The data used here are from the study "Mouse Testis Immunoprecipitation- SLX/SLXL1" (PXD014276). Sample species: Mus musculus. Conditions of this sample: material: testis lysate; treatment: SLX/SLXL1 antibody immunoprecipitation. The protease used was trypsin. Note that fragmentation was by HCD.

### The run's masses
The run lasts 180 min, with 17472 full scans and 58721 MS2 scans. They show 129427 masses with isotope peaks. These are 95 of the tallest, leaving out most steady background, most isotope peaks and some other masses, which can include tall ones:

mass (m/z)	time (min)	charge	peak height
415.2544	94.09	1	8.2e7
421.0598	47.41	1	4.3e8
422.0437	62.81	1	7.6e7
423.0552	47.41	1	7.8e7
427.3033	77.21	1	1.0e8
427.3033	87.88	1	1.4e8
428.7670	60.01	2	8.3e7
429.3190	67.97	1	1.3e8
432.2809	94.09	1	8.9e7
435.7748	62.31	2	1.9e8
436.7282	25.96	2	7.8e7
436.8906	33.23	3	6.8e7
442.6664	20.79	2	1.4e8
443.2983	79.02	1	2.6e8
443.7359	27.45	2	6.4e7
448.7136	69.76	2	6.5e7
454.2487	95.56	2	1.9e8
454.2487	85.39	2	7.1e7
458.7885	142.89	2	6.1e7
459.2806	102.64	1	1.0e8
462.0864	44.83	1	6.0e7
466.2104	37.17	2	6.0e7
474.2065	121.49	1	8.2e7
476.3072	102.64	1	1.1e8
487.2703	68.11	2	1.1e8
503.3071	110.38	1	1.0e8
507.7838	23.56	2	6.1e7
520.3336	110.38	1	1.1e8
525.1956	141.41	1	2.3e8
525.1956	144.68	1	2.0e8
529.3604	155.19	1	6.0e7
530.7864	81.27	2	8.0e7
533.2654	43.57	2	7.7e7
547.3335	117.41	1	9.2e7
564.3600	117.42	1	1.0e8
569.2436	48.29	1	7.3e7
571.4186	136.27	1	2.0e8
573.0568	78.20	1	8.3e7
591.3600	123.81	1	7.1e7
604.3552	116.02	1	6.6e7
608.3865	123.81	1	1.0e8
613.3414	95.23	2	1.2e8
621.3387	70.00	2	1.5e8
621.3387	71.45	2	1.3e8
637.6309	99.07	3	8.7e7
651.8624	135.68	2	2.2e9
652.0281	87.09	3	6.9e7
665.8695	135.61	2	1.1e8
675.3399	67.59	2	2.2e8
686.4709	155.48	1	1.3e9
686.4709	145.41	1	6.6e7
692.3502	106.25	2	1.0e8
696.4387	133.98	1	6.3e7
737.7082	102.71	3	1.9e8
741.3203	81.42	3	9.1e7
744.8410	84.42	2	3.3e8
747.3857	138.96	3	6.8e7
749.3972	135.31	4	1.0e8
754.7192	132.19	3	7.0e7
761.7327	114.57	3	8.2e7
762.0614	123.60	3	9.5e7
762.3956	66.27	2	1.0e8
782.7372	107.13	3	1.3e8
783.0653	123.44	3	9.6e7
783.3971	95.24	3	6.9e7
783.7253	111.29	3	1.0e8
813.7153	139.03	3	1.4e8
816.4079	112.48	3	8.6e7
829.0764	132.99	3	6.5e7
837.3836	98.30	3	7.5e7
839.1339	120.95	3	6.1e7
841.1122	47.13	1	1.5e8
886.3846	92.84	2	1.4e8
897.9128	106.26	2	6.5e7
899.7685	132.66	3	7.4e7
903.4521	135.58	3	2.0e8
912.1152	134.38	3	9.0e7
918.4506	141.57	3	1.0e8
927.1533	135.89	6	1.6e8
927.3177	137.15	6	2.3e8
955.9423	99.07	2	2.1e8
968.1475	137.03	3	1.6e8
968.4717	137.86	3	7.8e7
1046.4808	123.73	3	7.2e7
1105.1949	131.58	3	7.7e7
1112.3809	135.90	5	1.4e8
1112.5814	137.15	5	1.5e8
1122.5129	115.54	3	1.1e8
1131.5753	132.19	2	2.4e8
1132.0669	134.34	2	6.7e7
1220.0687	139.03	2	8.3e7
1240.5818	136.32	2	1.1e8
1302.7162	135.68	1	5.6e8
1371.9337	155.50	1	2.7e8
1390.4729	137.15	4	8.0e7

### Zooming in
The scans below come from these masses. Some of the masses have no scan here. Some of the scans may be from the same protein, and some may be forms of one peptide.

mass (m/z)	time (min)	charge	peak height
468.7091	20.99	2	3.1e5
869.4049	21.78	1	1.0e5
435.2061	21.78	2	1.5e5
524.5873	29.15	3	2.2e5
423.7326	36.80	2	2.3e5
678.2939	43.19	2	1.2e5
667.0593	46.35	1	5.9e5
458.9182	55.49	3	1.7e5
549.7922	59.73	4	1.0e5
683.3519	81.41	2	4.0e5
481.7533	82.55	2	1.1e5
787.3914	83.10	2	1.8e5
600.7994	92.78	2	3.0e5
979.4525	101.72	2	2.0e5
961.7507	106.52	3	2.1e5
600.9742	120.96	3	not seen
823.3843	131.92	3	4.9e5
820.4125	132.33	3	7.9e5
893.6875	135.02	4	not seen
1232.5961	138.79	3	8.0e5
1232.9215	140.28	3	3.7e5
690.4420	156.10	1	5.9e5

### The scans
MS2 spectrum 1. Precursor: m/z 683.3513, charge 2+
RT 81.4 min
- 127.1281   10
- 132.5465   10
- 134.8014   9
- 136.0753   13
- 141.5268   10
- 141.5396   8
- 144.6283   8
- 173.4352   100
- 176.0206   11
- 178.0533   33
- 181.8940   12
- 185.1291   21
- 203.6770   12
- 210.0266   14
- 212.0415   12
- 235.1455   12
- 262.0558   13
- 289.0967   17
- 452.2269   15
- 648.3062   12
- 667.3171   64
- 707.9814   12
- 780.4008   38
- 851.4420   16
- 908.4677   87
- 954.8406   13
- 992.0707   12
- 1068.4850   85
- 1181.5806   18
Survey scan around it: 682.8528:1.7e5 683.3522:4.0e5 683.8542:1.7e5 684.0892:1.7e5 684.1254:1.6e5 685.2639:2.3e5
Peptide: IAIC(cam)GAISQYNR
Estimated probability: 0.99
Alternatives: n/a
Source protein: Prostaglandin reductase 1 (Ptgr1, Q91YR9)
Peak annotations:
mz,ion
136.0753,immonium Y
185.1291,b2
289.0967,int. C(cam)GA
452.2269,y3
667.3171,y5
780.4008,y6
851.4420,y7
908.4677,y8
1068.4850,y9
1181.5806,y10

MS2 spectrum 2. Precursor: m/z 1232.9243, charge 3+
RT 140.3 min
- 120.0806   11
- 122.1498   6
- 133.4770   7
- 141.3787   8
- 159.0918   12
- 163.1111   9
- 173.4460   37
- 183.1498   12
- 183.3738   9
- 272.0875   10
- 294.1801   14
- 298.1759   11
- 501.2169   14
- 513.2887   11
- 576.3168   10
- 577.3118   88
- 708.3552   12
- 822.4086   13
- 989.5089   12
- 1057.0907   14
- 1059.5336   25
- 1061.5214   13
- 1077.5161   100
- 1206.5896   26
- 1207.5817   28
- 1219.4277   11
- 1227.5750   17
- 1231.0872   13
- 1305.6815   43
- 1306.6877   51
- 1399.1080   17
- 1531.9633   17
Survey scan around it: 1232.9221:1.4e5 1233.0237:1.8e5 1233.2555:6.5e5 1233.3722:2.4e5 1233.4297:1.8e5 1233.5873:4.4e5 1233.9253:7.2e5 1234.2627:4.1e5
Peptide: KIGYNPDTVAFVPISGWN(deam)GDNMLEPSANMPWFK
Estimated probability: 0.65
Alternatives: KIGYNPDTVAFVPISGWNGDN(deam)MLEPSANMPWFK, probability 0.15
Source protein: Elongation factor 1-alpha 1 (Eef1a1, P10126), if the peptide is right
Peak annotations, taking the likeliest candidate:
mz,ion
120.0806,immonium F
159.0918,immonium W
294.1801,y2
298.1759,int. PIS
576.3168,b5
577.3118,y4
708.3552,y5
822.4086,y6
1059.5336,b10
1077.5161,y9
1305.6815,b12
1306.6877,b12 M+1

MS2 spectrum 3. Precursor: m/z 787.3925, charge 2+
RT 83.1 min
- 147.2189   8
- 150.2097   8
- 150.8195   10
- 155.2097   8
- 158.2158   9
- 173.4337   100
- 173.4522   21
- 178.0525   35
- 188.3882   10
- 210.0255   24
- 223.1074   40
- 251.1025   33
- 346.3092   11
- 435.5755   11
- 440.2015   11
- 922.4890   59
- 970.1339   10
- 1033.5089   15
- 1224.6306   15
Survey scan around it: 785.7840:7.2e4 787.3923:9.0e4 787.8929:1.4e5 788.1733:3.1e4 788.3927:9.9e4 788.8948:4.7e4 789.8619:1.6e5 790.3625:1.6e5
Peptide: SYVSSQPSTETFLK
Estimated probability: 0.60
Alternatives: n/a
Source protein: Coiled-coil domain-containing protein 136 (Ccdc136, Q3TVA9), if the peptide is right
Peak annotations:
mz,ion
223.1074,a2
251.1025,b2
922.4890,y8
1033.5089,y9-NH3
1224.6306,y11

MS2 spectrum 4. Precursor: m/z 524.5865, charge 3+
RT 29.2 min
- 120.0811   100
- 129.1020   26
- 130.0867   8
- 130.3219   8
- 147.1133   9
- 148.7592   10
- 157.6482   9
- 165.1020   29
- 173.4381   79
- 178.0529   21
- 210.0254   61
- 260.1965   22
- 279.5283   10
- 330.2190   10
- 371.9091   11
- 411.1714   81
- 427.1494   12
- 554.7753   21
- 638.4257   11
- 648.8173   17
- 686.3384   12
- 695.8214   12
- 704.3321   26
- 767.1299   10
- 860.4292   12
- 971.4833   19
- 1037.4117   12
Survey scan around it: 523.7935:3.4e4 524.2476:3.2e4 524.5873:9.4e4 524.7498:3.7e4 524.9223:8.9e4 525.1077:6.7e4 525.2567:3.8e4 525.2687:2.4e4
Peptide: FQTSHSTQHEELK
Estimated probability: 0.90
Alternatives: n/a
Source protein: a variant or close relative of Coiled-coil domain-containing protein 136 (Ccdc136, Q3TVA9)
Peak annotations:
mz,ion
120.0811,immonium F
129.1020,y1-H2O
130.0867,y1-NH3
147.1133,y1
260.1965,y2
554.7753,y9++
648.8173,y11++
971.4833,y8

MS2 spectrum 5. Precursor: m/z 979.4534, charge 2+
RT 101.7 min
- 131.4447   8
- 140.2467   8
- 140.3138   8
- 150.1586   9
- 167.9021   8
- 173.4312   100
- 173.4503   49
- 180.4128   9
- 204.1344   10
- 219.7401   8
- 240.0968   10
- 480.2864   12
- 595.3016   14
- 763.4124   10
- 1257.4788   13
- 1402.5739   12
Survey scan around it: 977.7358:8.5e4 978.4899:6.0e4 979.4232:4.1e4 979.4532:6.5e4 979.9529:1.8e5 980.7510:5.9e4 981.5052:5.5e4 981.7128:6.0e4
Peptide: ISQQVFDGNNMEDIYGK
Estimated probability: 0.90
Alternatives: n/a
Source protein: Mannose-6-phosphate isomerase (Mpi, Q924M7)
Peak annotations:
mz,ion
204.1344,y2
480.2864,y4
595.3016,y5
1402.5739,y12

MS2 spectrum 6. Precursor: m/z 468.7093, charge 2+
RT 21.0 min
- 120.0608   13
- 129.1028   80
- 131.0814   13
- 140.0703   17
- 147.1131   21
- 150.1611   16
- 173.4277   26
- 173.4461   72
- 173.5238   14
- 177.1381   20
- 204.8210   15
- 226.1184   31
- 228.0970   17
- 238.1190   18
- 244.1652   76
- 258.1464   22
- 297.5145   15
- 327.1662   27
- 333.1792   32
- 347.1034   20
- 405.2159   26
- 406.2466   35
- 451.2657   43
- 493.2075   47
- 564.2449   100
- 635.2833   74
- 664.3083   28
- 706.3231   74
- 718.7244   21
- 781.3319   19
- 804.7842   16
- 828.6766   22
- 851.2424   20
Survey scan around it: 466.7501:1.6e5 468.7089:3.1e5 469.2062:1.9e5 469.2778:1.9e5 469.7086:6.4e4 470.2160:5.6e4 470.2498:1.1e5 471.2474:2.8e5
Peptide: ETAAAC(cam)GEK
Estimated probability: 0.99
Alternatives: n/a
Source protein: Translin (Tsn, Q62348)
Peak annotations:
mz,ion
129.1028,y1-H2O
147.1131,y1
258.1464,y2-H2O
333.1792,y3
347.1034,int. C(cam)GE
493.2075,y4
564.2449,y5
635.2833,y6
706.3231,y7

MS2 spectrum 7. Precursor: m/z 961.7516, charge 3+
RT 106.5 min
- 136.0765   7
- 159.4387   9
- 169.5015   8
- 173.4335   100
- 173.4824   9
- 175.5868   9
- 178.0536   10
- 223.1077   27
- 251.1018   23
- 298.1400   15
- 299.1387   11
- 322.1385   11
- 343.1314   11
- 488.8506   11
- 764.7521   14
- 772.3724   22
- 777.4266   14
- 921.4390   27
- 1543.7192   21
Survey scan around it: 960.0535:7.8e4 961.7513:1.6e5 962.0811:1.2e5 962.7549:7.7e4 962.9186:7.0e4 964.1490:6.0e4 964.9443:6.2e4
Peptide: SYASSSTDEDPAEPEDLEHFEETVAK
Estimated probability: 0.60
Alternatives: n/a
Source protein: Coiled-coil domain-containing protein 136 (Ccdc136, Q3TVA9), if the peptide is right
Peak annotations:
mz,ion
136.0765,immonium Y
223.1077,a2
251.1018,b2
298.1400,int. PAE
322.1385,b3
772.3724,y13++
1543.7192,y13

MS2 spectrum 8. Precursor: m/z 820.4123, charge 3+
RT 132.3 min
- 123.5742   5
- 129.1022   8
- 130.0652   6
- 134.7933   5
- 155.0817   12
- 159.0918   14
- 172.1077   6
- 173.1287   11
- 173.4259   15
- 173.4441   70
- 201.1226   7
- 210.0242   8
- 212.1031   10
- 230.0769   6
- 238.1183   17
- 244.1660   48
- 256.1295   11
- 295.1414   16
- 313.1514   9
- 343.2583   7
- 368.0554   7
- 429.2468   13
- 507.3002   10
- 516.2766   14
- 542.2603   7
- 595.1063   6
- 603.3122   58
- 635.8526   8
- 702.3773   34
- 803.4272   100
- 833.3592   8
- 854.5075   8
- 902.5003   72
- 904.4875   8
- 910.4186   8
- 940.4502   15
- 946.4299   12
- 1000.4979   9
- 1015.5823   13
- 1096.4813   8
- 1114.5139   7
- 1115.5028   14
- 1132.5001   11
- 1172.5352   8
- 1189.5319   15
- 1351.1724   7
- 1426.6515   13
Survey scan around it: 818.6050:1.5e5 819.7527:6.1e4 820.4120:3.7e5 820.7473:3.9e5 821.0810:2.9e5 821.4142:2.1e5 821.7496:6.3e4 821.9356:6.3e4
Peptide: not identified

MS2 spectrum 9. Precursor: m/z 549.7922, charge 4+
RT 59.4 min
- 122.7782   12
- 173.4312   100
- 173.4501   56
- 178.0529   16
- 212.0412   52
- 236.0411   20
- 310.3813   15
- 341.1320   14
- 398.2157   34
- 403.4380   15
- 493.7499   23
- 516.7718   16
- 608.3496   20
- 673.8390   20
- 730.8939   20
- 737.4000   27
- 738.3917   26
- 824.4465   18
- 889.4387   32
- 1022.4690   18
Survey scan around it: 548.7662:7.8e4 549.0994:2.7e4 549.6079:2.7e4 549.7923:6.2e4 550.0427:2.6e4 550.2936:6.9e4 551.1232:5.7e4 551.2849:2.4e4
Peptide: RPSGPIELGAWHAQHSVTPR
Estimated probability: 0.90
Alternatives: n/a
Source protein: GAS2-like protein 1 (Gas2l1, Q8JZP9)
Peak annotations:
mz,ion
398.2157,b4
516.7718,y9++
608.3496,b6
673.8390,y12++
737.4000,b7
824.4465,y7

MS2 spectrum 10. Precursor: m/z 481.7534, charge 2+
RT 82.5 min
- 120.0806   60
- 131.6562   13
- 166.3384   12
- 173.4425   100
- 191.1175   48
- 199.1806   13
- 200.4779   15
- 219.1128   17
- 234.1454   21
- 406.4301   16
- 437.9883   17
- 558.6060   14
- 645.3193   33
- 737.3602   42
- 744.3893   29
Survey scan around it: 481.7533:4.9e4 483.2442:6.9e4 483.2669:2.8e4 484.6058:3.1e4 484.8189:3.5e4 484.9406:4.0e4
Peptide: AFVYTFSK
Estimated probability: 0.90
Alternatives: n/a
Source protein: 17-beta-hydroxysteroid dehydrogenase type 3 (Hsd17b3, P70385)
Peak annotations:
mz,ion
120.0806,immonium F
191.1175,a2
219.1128,b2
234.1454,y2
645.3193,y5
744.3893,y6

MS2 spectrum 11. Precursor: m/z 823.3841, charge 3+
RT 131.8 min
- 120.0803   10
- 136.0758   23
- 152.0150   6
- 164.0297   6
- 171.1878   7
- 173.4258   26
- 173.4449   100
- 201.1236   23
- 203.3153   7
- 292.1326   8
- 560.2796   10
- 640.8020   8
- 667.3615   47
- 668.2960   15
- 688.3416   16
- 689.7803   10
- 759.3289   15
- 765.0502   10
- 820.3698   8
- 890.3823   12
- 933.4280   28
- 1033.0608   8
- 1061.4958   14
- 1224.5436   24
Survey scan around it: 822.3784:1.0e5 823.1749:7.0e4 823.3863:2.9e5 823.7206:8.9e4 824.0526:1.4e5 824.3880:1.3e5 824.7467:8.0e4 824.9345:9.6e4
Peptide: LQDLC(cam)EMQLLYQNMQEQQR
Estimated probability: 0.90
Alternatives: n/a
Source protein: Coiled-coil domain-containing protein 136 (Ccdc136, Q3TVA9)
Peak annotations:
mz,ion
136.0758,immonium Y
560.2796,y4
688.3416,y5
759.3289,b6
890.3823,b7
933.4280,y7
1061.4958,y8
1224.5436,y9

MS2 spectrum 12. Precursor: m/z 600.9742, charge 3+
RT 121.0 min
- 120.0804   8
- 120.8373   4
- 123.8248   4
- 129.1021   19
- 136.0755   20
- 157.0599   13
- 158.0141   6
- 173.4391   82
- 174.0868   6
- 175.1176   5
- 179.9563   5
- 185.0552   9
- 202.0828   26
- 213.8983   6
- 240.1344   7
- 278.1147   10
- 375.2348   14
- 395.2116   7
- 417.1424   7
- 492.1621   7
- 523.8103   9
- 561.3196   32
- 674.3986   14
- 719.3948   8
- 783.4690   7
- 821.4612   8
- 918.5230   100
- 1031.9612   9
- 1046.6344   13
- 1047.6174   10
Peptide: SNYNFEKPFLWLSR
Estimated probability: 0.99
Alternatives: n/a
Source protein: a variant or close relative of GTP-binding nuclear protein Ran (Ran, P62827)
Peak annotations:
mz,ion
120.0804,immonium F
136.0755,immonium Y
174.0868,a2
175.1176,y1
185.0552,b2-NH3
202.0828,b2
278.1147,int. NY
375.2348,y3
523.8103,y8++
561.3196,y4
674.3986,y5
821.4612,y6
918.5230,y7
1046.6344,y8

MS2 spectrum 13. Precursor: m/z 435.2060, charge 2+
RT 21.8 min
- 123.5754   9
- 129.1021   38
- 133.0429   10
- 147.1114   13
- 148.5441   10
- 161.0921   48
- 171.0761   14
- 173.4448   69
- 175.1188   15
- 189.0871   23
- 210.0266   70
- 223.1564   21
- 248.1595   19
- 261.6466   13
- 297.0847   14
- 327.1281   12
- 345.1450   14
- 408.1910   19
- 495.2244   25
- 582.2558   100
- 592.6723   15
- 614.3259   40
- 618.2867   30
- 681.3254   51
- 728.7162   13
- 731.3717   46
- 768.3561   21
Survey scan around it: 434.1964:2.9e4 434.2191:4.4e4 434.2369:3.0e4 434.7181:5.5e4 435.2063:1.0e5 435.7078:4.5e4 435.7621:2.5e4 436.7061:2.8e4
Peptide: TSVSSC(cam)TK
Estimated probability: 0.99
Alternatives: n/a
Source protein: 2-oxoglutarate dehydrogenase-like, mitochondrial (Ogdhl, B2RXT3)
Peak annotations:
mz,ion
129.1021,y1-H2O
133.0429,immonium C(cam)
147.1114,y1
161.0921,a2
171.0761,b2-H2O
189.0871,b2
248.1595,y2
408.1910,y3
495.2244,y4
582.2558,y5
681.3254,y6
768.3561,y7

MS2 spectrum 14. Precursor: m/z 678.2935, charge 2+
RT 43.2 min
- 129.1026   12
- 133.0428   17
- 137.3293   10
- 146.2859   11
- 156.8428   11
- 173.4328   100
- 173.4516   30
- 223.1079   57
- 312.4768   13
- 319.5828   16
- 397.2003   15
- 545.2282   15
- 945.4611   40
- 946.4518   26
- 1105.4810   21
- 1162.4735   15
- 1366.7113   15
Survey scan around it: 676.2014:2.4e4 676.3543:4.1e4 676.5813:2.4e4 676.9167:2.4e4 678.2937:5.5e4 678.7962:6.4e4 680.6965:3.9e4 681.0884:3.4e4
Peptide: SYC(cam)SSSTSVSYK
Estimated probability: 0.90
Alternatives: n/a
Source protein: Coiled-coil domain-containing protein 136 (Ccdc136, Q3TVA9)
Peak annotations:
mz,ion
129.1026,y1-H2O
133.0428,immonium C(cam)
223.1079,a2
397.2003,y3
945.4611,y9
1105.4810,y10

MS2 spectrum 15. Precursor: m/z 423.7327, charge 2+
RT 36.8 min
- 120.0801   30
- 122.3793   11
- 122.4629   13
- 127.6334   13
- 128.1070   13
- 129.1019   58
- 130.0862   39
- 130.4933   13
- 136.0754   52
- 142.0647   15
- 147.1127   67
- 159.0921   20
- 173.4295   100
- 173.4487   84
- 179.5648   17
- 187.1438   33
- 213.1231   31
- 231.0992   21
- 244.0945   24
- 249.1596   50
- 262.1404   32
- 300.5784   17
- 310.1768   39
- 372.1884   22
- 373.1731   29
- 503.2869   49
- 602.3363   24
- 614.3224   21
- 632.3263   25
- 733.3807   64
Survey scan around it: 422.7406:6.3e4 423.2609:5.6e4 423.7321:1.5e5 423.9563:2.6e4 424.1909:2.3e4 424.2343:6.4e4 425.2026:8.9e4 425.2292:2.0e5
Peptide: LTELQDK
Estimated probability: 0.98
Alternatives: n/a
Source protein: Coiled-coil domain-containing protein 136 (Ccdc136, Q3TVA9)
Peak annotations:
mz,ion
129.1019,y1-H2O
130.0862,y1-NH3
147.1127,y1
187.1438,a2
262.1404,y2
372.1884,y3-H2O
373.1731,y3-NH3
503.2869,y4
614.3224,y5-H2O
632.3263,y5
733.3807,y6

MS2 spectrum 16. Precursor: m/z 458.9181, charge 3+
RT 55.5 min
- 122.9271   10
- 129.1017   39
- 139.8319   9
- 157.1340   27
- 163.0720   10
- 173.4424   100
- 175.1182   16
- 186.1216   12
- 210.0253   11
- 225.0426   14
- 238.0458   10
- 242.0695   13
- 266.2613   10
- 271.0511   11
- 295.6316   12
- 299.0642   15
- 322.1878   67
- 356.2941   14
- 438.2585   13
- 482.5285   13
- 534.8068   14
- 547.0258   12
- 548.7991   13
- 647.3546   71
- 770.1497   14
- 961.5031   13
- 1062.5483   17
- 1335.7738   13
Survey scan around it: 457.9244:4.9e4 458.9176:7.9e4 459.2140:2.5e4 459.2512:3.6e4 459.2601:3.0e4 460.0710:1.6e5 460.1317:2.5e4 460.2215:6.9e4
Peptide: IAQTEGKPLDFR
Estimated probability: 0.90
Alternatives: n/a
Source protein: Serine protease 55 (Prss55, Q14BX2)
Peak annotations:
mz,ion
157.1340,a2
175.1182,y1
322.1878,y2
647.3546,y5
961.5031,y8
1062.5483,y9

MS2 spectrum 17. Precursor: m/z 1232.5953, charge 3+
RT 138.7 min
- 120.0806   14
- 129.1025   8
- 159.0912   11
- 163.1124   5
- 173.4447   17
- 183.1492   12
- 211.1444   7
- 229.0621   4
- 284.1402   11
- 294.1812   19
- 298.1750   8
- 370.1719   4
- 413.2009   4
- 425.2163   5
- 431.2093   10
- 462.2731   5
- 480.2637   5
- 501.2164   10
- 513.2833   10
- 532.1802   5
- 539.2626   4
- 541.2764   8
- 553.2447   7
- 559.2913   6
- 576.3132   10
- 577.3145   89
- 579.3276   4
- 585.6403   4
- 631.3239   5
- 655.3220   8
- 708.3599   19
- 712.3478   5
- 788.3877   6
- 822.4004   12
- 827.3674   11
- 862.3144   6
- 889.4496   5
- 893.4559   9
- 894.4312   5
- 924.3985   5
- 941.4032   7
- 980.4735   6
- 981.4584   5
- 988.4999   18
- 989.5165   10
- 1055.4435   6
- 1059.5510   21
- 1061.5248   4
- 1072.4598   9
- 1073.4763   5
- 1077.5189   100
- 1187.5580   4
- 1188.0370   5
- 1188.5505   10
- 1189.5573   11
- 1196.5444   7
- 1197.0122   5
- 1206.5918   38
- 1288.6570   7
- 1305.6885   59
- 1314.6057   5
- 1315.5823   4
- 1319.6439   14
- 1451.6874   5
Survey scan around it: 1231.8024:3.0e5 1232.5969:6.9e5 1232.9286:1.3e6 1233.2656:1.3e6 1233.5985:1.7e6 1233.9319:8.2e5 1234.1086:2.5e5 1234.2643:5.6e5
Peptide: KIGYNPDTVAFVPISGWNGDNMLEPSANMPWFK
Estimated probability: 0.99
Alternatives: n/a
Source protein: Elongation factor 1-alpha 1 (Eef1a1, P10126)
Peak annotations:
mz,ion
120.0806,immonium F
129.1025,y1-H2O
159.0912,immonium W
183.1492,int. PI-CO
211.1444,int. PI
284.1402,int. PW
294.1812,y2
298.1750,int. PIS
370.1719,int. PSAN
413.2009,int. PDTV
431.2093,int. PWF
462.2731,b4
480.2637,y3
501.2164,int. PSANM
539.2626,y9++
541.2764,int. PISGW
559.2913,b5-NH3
576.3132,b5
577.3145,y4
655.3220,int. PISGWN
708.3599,y5
788.3877,b7
822.4004,y6
889.4496,b8
980.4735,y8
988.4999,b9
1059.5510,b10
1077.5189,y9
1187.5580,y21-NH3++
1188.5505,y10-H2O
1189.5573,y10-NH3
1288.6570,b12-NH3
1305.6885,b12
1319.6439,y11

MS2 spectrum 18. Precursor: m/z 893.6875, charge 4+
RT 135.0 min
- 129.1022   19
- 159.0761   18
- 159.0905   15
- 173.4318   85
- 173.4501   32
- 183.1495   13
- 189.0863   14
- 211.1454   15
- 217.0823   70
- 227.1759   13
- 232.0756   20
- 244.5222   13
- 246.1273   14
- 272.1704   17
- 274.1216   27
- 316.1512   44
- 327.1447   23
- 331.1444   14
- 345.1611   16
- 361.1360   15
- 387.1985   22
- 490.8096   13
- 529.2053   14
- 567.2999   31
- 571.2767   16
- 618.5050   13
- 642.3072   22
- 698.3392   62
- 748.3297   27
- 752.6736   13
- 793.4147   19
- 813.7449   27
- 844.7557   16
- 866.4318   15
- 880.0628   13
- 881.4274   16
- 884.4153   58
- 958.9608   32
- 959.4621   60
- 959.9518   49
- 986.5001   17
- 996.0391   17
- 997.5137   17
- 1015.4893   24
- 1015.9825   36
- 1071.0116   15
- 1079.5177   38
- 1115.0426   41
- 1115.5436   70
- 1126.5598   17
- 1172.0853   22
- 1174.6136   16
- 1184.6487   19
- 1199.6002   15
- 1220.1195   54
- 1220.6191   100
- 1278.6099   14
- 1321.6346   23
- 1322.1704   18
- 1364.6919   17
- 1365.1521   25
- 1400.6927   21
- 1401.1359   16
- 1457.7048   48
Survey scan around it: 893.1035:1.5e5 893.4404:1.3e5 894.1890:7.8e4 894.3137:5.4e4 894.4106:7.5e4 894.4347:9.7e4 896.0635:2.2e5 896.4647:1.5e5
Peptide: SEVAC(cam)LLASSDPLAQISEDKPYAELWMGTHPR
Estimated probability: 0.90
Alternatives: n/a
Source protein: Mannose-6-phosphate isomerase (Mpi, Q924M7)
Peak annotations:
mz,ion
159.0905,immonium W
189.0863,a2
217.0823,b2
272.1704,y2
316.1512,b3
331.1444,int. VAC(cam)
345.1611,int. AC(cam)L
361.1360,int. ASSD
529.2053,b5-H2O
567.2999,y5
698.3392,y6
793.4147,y13++
813.7449,y21+++
884.4153,y7
958.9608,y16++
959.4621,y16++ M+1
997.5137,y8
1015.4893,y17++
1015.9825,y17++ M+1
1071.0116,y18-NH3++
1079.5177,y18++
1115.0426,y19++
1115.5436,y19++ M+1
1126.5598,y9
1220.1195,y21++
1220.6191,y21++ M+1
1457.7048,y12

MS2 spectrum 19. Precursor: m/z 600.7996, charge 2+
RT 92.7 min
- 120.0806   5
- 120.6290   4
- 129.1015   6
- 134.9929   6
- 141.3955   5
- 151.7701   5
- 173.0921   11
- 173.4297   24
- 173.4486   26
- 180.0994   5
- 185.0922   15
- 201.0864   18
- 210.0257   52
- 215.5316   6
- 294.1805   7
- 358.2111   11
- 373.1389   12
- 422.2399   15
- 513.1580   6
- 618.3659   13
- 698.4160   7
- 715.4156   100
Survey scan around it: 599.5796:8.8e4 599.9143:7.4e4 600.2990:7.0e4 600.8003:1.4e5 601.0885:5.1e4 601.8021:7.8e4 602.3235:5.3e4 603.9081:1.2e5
Peptide: (ac)-AAEGDPPVQFK
Estimated probability: 0.99
Alternatives: n/a
Source protein: a variant or close relative of GTP-binding nuclear protein Ran (Ran, P62827)
Peak annotations:
mz,ion
120.0806,immonium F
129.1015,y1-H2O
173.0921,int. AE-CO
185.0922,b2
201.0864,int. AE
294.1805,y2
358.2111,y6++
373.1389,int. AEGD
422.2399,y3
618.3659,y5
715.4156,y6

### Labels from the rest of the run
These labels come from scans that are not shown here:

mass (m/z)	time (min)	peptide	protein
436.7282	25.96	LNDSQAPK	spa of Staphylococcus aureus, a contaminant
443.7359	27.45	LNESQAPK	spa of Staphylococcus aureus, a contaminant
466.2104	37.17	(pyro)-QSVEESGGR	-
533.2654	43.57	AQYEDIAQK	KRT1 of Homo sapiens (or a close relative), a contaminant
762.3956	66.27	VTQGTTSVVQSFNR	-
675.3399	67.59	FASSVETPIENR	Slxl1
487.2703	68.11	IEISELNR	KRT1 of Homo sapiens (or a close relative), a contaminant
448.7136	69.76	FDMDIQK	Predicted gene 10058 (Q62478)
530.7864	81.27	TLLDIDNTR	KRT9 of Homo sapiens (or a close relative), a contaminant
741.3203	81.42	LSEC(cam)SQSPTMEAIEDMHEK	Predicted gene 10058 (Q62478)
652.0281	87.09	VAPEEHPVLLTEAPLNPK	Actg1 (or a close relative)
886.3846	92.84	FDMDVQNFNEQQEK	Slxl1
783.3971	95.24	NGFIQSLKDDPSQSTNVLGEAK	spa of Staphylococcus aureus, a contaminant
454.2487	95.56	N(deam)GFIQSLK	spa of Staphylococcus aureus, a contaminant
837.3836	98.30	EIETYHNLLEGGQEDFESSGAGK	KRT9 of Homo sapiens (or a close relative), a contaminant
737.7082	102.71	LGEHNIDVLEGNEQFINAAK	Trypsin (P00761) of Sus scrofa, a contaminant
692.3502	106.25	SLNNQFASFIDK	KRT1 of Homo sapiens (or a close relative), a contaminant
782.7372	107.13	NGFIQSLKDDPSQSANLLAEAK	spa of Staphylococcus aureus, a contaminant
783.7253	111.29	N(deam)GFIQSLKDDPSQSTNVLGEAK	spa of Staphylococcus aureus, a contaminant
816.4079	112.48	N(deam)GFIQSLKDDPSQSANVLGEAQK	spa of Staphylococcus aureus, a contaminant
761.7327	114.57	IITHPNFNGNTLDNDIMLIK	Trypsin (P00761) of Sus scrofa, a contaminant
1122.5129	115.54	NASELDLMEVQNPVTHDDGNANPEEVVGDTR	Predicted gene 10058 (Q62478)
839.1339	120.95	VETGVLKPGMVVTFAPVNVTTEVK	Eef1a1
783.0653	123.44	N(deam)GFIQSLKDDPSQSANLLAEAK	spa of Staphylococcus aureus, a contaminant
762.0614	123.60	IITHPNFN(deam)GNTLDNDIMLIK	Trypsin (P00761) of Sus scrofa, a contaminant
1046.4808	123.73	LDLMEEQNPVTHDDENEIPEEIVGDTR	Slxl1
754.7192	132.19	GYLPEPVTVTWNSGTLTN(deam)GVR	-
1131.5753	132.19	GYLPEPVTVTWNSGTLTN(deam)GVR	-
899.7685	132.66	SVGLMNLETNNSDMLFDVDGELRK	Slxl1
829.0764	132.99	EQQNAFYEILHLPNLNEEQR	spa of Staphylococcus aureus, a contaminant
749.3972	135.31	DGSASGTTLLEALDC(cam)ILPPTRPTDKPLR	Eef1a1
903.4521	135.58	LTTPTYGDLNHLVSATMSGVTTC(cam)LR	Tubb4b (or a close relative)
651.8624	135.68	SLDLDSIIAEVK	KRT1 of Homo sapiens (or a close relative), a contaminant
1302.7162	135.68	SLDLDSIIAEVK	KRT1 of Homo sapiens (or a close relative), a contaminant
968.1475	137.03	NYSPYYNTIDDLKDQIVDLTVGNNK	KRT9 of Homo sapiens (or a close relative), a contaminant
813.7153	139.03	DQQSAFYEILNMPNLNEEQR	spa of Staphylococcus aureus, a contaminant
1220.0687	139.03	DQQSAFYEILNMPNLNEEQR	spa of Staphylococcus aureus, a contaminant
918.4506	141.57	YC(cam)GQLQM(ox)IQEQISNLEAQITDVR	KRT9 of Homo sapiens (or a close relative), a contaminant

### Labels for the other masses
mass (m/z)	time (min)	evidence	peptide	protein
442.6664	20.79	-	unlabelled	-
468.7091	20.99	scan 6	ETAAAC(cam)GEK	Tsn
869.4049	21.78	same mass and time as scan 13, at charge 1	TSVSSC(cam)TK	Ogdhl
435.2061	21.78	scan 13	TSVSSC(cam)TK	Ogdhl
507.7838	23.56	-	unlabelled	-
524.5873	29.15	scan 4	FQTSHSTQHEELK	a variant or close relative of Ccdc136
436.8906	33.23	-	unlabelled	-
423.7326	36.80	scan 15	LTELQDK	Ccdc136
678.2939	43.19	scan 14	SYC(cam)SSSTSVSYK	Ccdc136
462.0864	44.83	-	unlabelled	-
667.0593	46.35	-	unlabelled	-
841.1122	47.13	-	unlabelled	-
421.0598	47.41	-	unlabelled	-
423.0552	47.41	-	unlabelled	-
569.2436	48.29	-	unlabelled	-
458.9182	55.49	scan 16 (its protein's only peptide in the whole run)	IAQTEGKPLDFR	Prss55 (rests on one peptide)
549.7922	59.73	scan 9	RPSGPIELGAWHAQHSVTPR	Gas2l1
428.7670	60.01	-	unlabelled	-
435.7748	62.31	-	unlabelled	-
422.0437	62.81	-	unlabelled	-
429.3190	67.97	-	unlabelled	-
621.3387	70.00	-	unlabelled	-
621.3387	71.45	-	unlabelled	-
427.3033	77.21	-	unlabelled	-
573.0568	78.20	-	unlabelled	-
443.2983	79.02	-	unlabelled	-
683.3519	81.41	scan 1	IAIC(cam)GAISQYNR	Ptgr1
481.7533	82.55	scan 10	AFVYTFSK	Hsd17b3
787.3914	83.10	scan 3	SYVSSQPSTETFLK (uncertain)	Ccdc136, if the peptide is right
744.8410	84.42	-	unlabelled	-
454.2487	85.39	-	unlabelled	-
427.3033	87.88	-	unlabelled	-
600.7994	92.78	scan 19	(ac)-AAEGDPPVQFK	a variant or close relative of Ran
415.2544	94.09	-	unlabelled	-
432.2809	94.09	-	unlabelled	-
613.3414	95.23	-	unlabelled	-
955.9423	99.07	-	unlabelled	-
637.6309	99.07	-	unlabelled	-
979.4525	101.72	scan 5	ISQQVFDGNNMEDIYGK	Mpi
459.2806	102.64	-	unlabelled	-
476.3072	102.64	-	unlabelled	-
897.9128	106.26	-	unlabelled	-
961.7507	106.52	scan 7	SYASSSTDEDPAEPEDLEHFEETVAK (uncertain)	Ccdc136, if the peptide is right
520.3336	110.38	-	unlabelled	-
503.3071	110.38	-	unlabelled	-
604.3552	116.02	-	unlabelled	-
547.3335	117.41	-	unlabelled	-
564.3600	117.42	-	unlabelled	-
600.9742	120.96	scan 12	SNYNFEKPFLWLSR	a variant or close relative of Ran
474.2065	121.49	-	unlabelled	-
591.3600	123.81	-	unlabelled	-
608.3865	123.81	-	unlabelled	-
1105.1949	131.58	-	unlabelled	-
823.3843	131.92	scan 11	LQDLC(cam)EMQLLYQNMQEQQR	Ccdc136
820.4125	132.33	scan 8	unlabelled	-
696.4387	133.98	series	likely an ethoxylated polymer, in a series 44.026 Da apart in neutral mass	-
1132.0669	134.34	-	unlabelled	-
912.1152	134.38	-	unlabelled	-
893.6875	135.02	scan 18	SEVAC(cam)LLASSDPLAQISEDKPYAELWMGTHPR	Mpi
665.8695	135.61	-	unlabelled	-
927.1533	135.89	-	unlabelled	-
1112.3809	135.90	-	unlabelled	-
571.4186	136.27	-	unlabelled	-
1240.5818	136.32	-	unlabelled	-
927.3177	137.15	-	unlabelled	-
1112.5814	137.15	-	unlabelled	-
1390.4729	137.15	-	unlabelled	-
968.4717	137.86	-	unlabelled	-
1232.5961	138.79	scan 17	KIGYNPDTVAFVPISGWNGDNMLEPSANMPWFK	Eef1a1
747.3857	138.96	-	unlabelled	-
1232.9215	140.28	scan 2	KIGYNPDTVAFVPISGWN(deam)GDNMLEPSANMPWFK (uncertain)	Eef1a1, if the peptide is right
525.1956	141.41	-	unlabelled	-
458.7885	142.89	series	likely an ethoxylated polymer, in a series 44.026 Da apart in neutral mass	-
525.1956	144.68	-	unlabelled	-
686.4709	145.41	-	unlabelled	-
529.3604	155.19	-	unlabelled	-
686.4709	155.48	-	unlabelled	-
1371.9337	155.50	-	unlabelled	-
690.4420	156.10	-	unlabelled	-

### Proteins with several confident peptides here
- Scans 4, 11, 14 and 15: 4 peptides of Coiled-coil domain-containing protein 136 (Ccdc136, Q3TVA9) or of its close relatives. Scans 3 and 7 may belong here too.
- Scans 5 and 18: 2 peptides of Mannose-6-phosphate isomerase (Mpi, Q924M7). These scans cover residues 25-56 and 220-236 of its 423 residues.
- Scans 12 and 19: 2 peptides of GTP-binding nuclear protein Ran (Ran, P62827) or of its close relatives.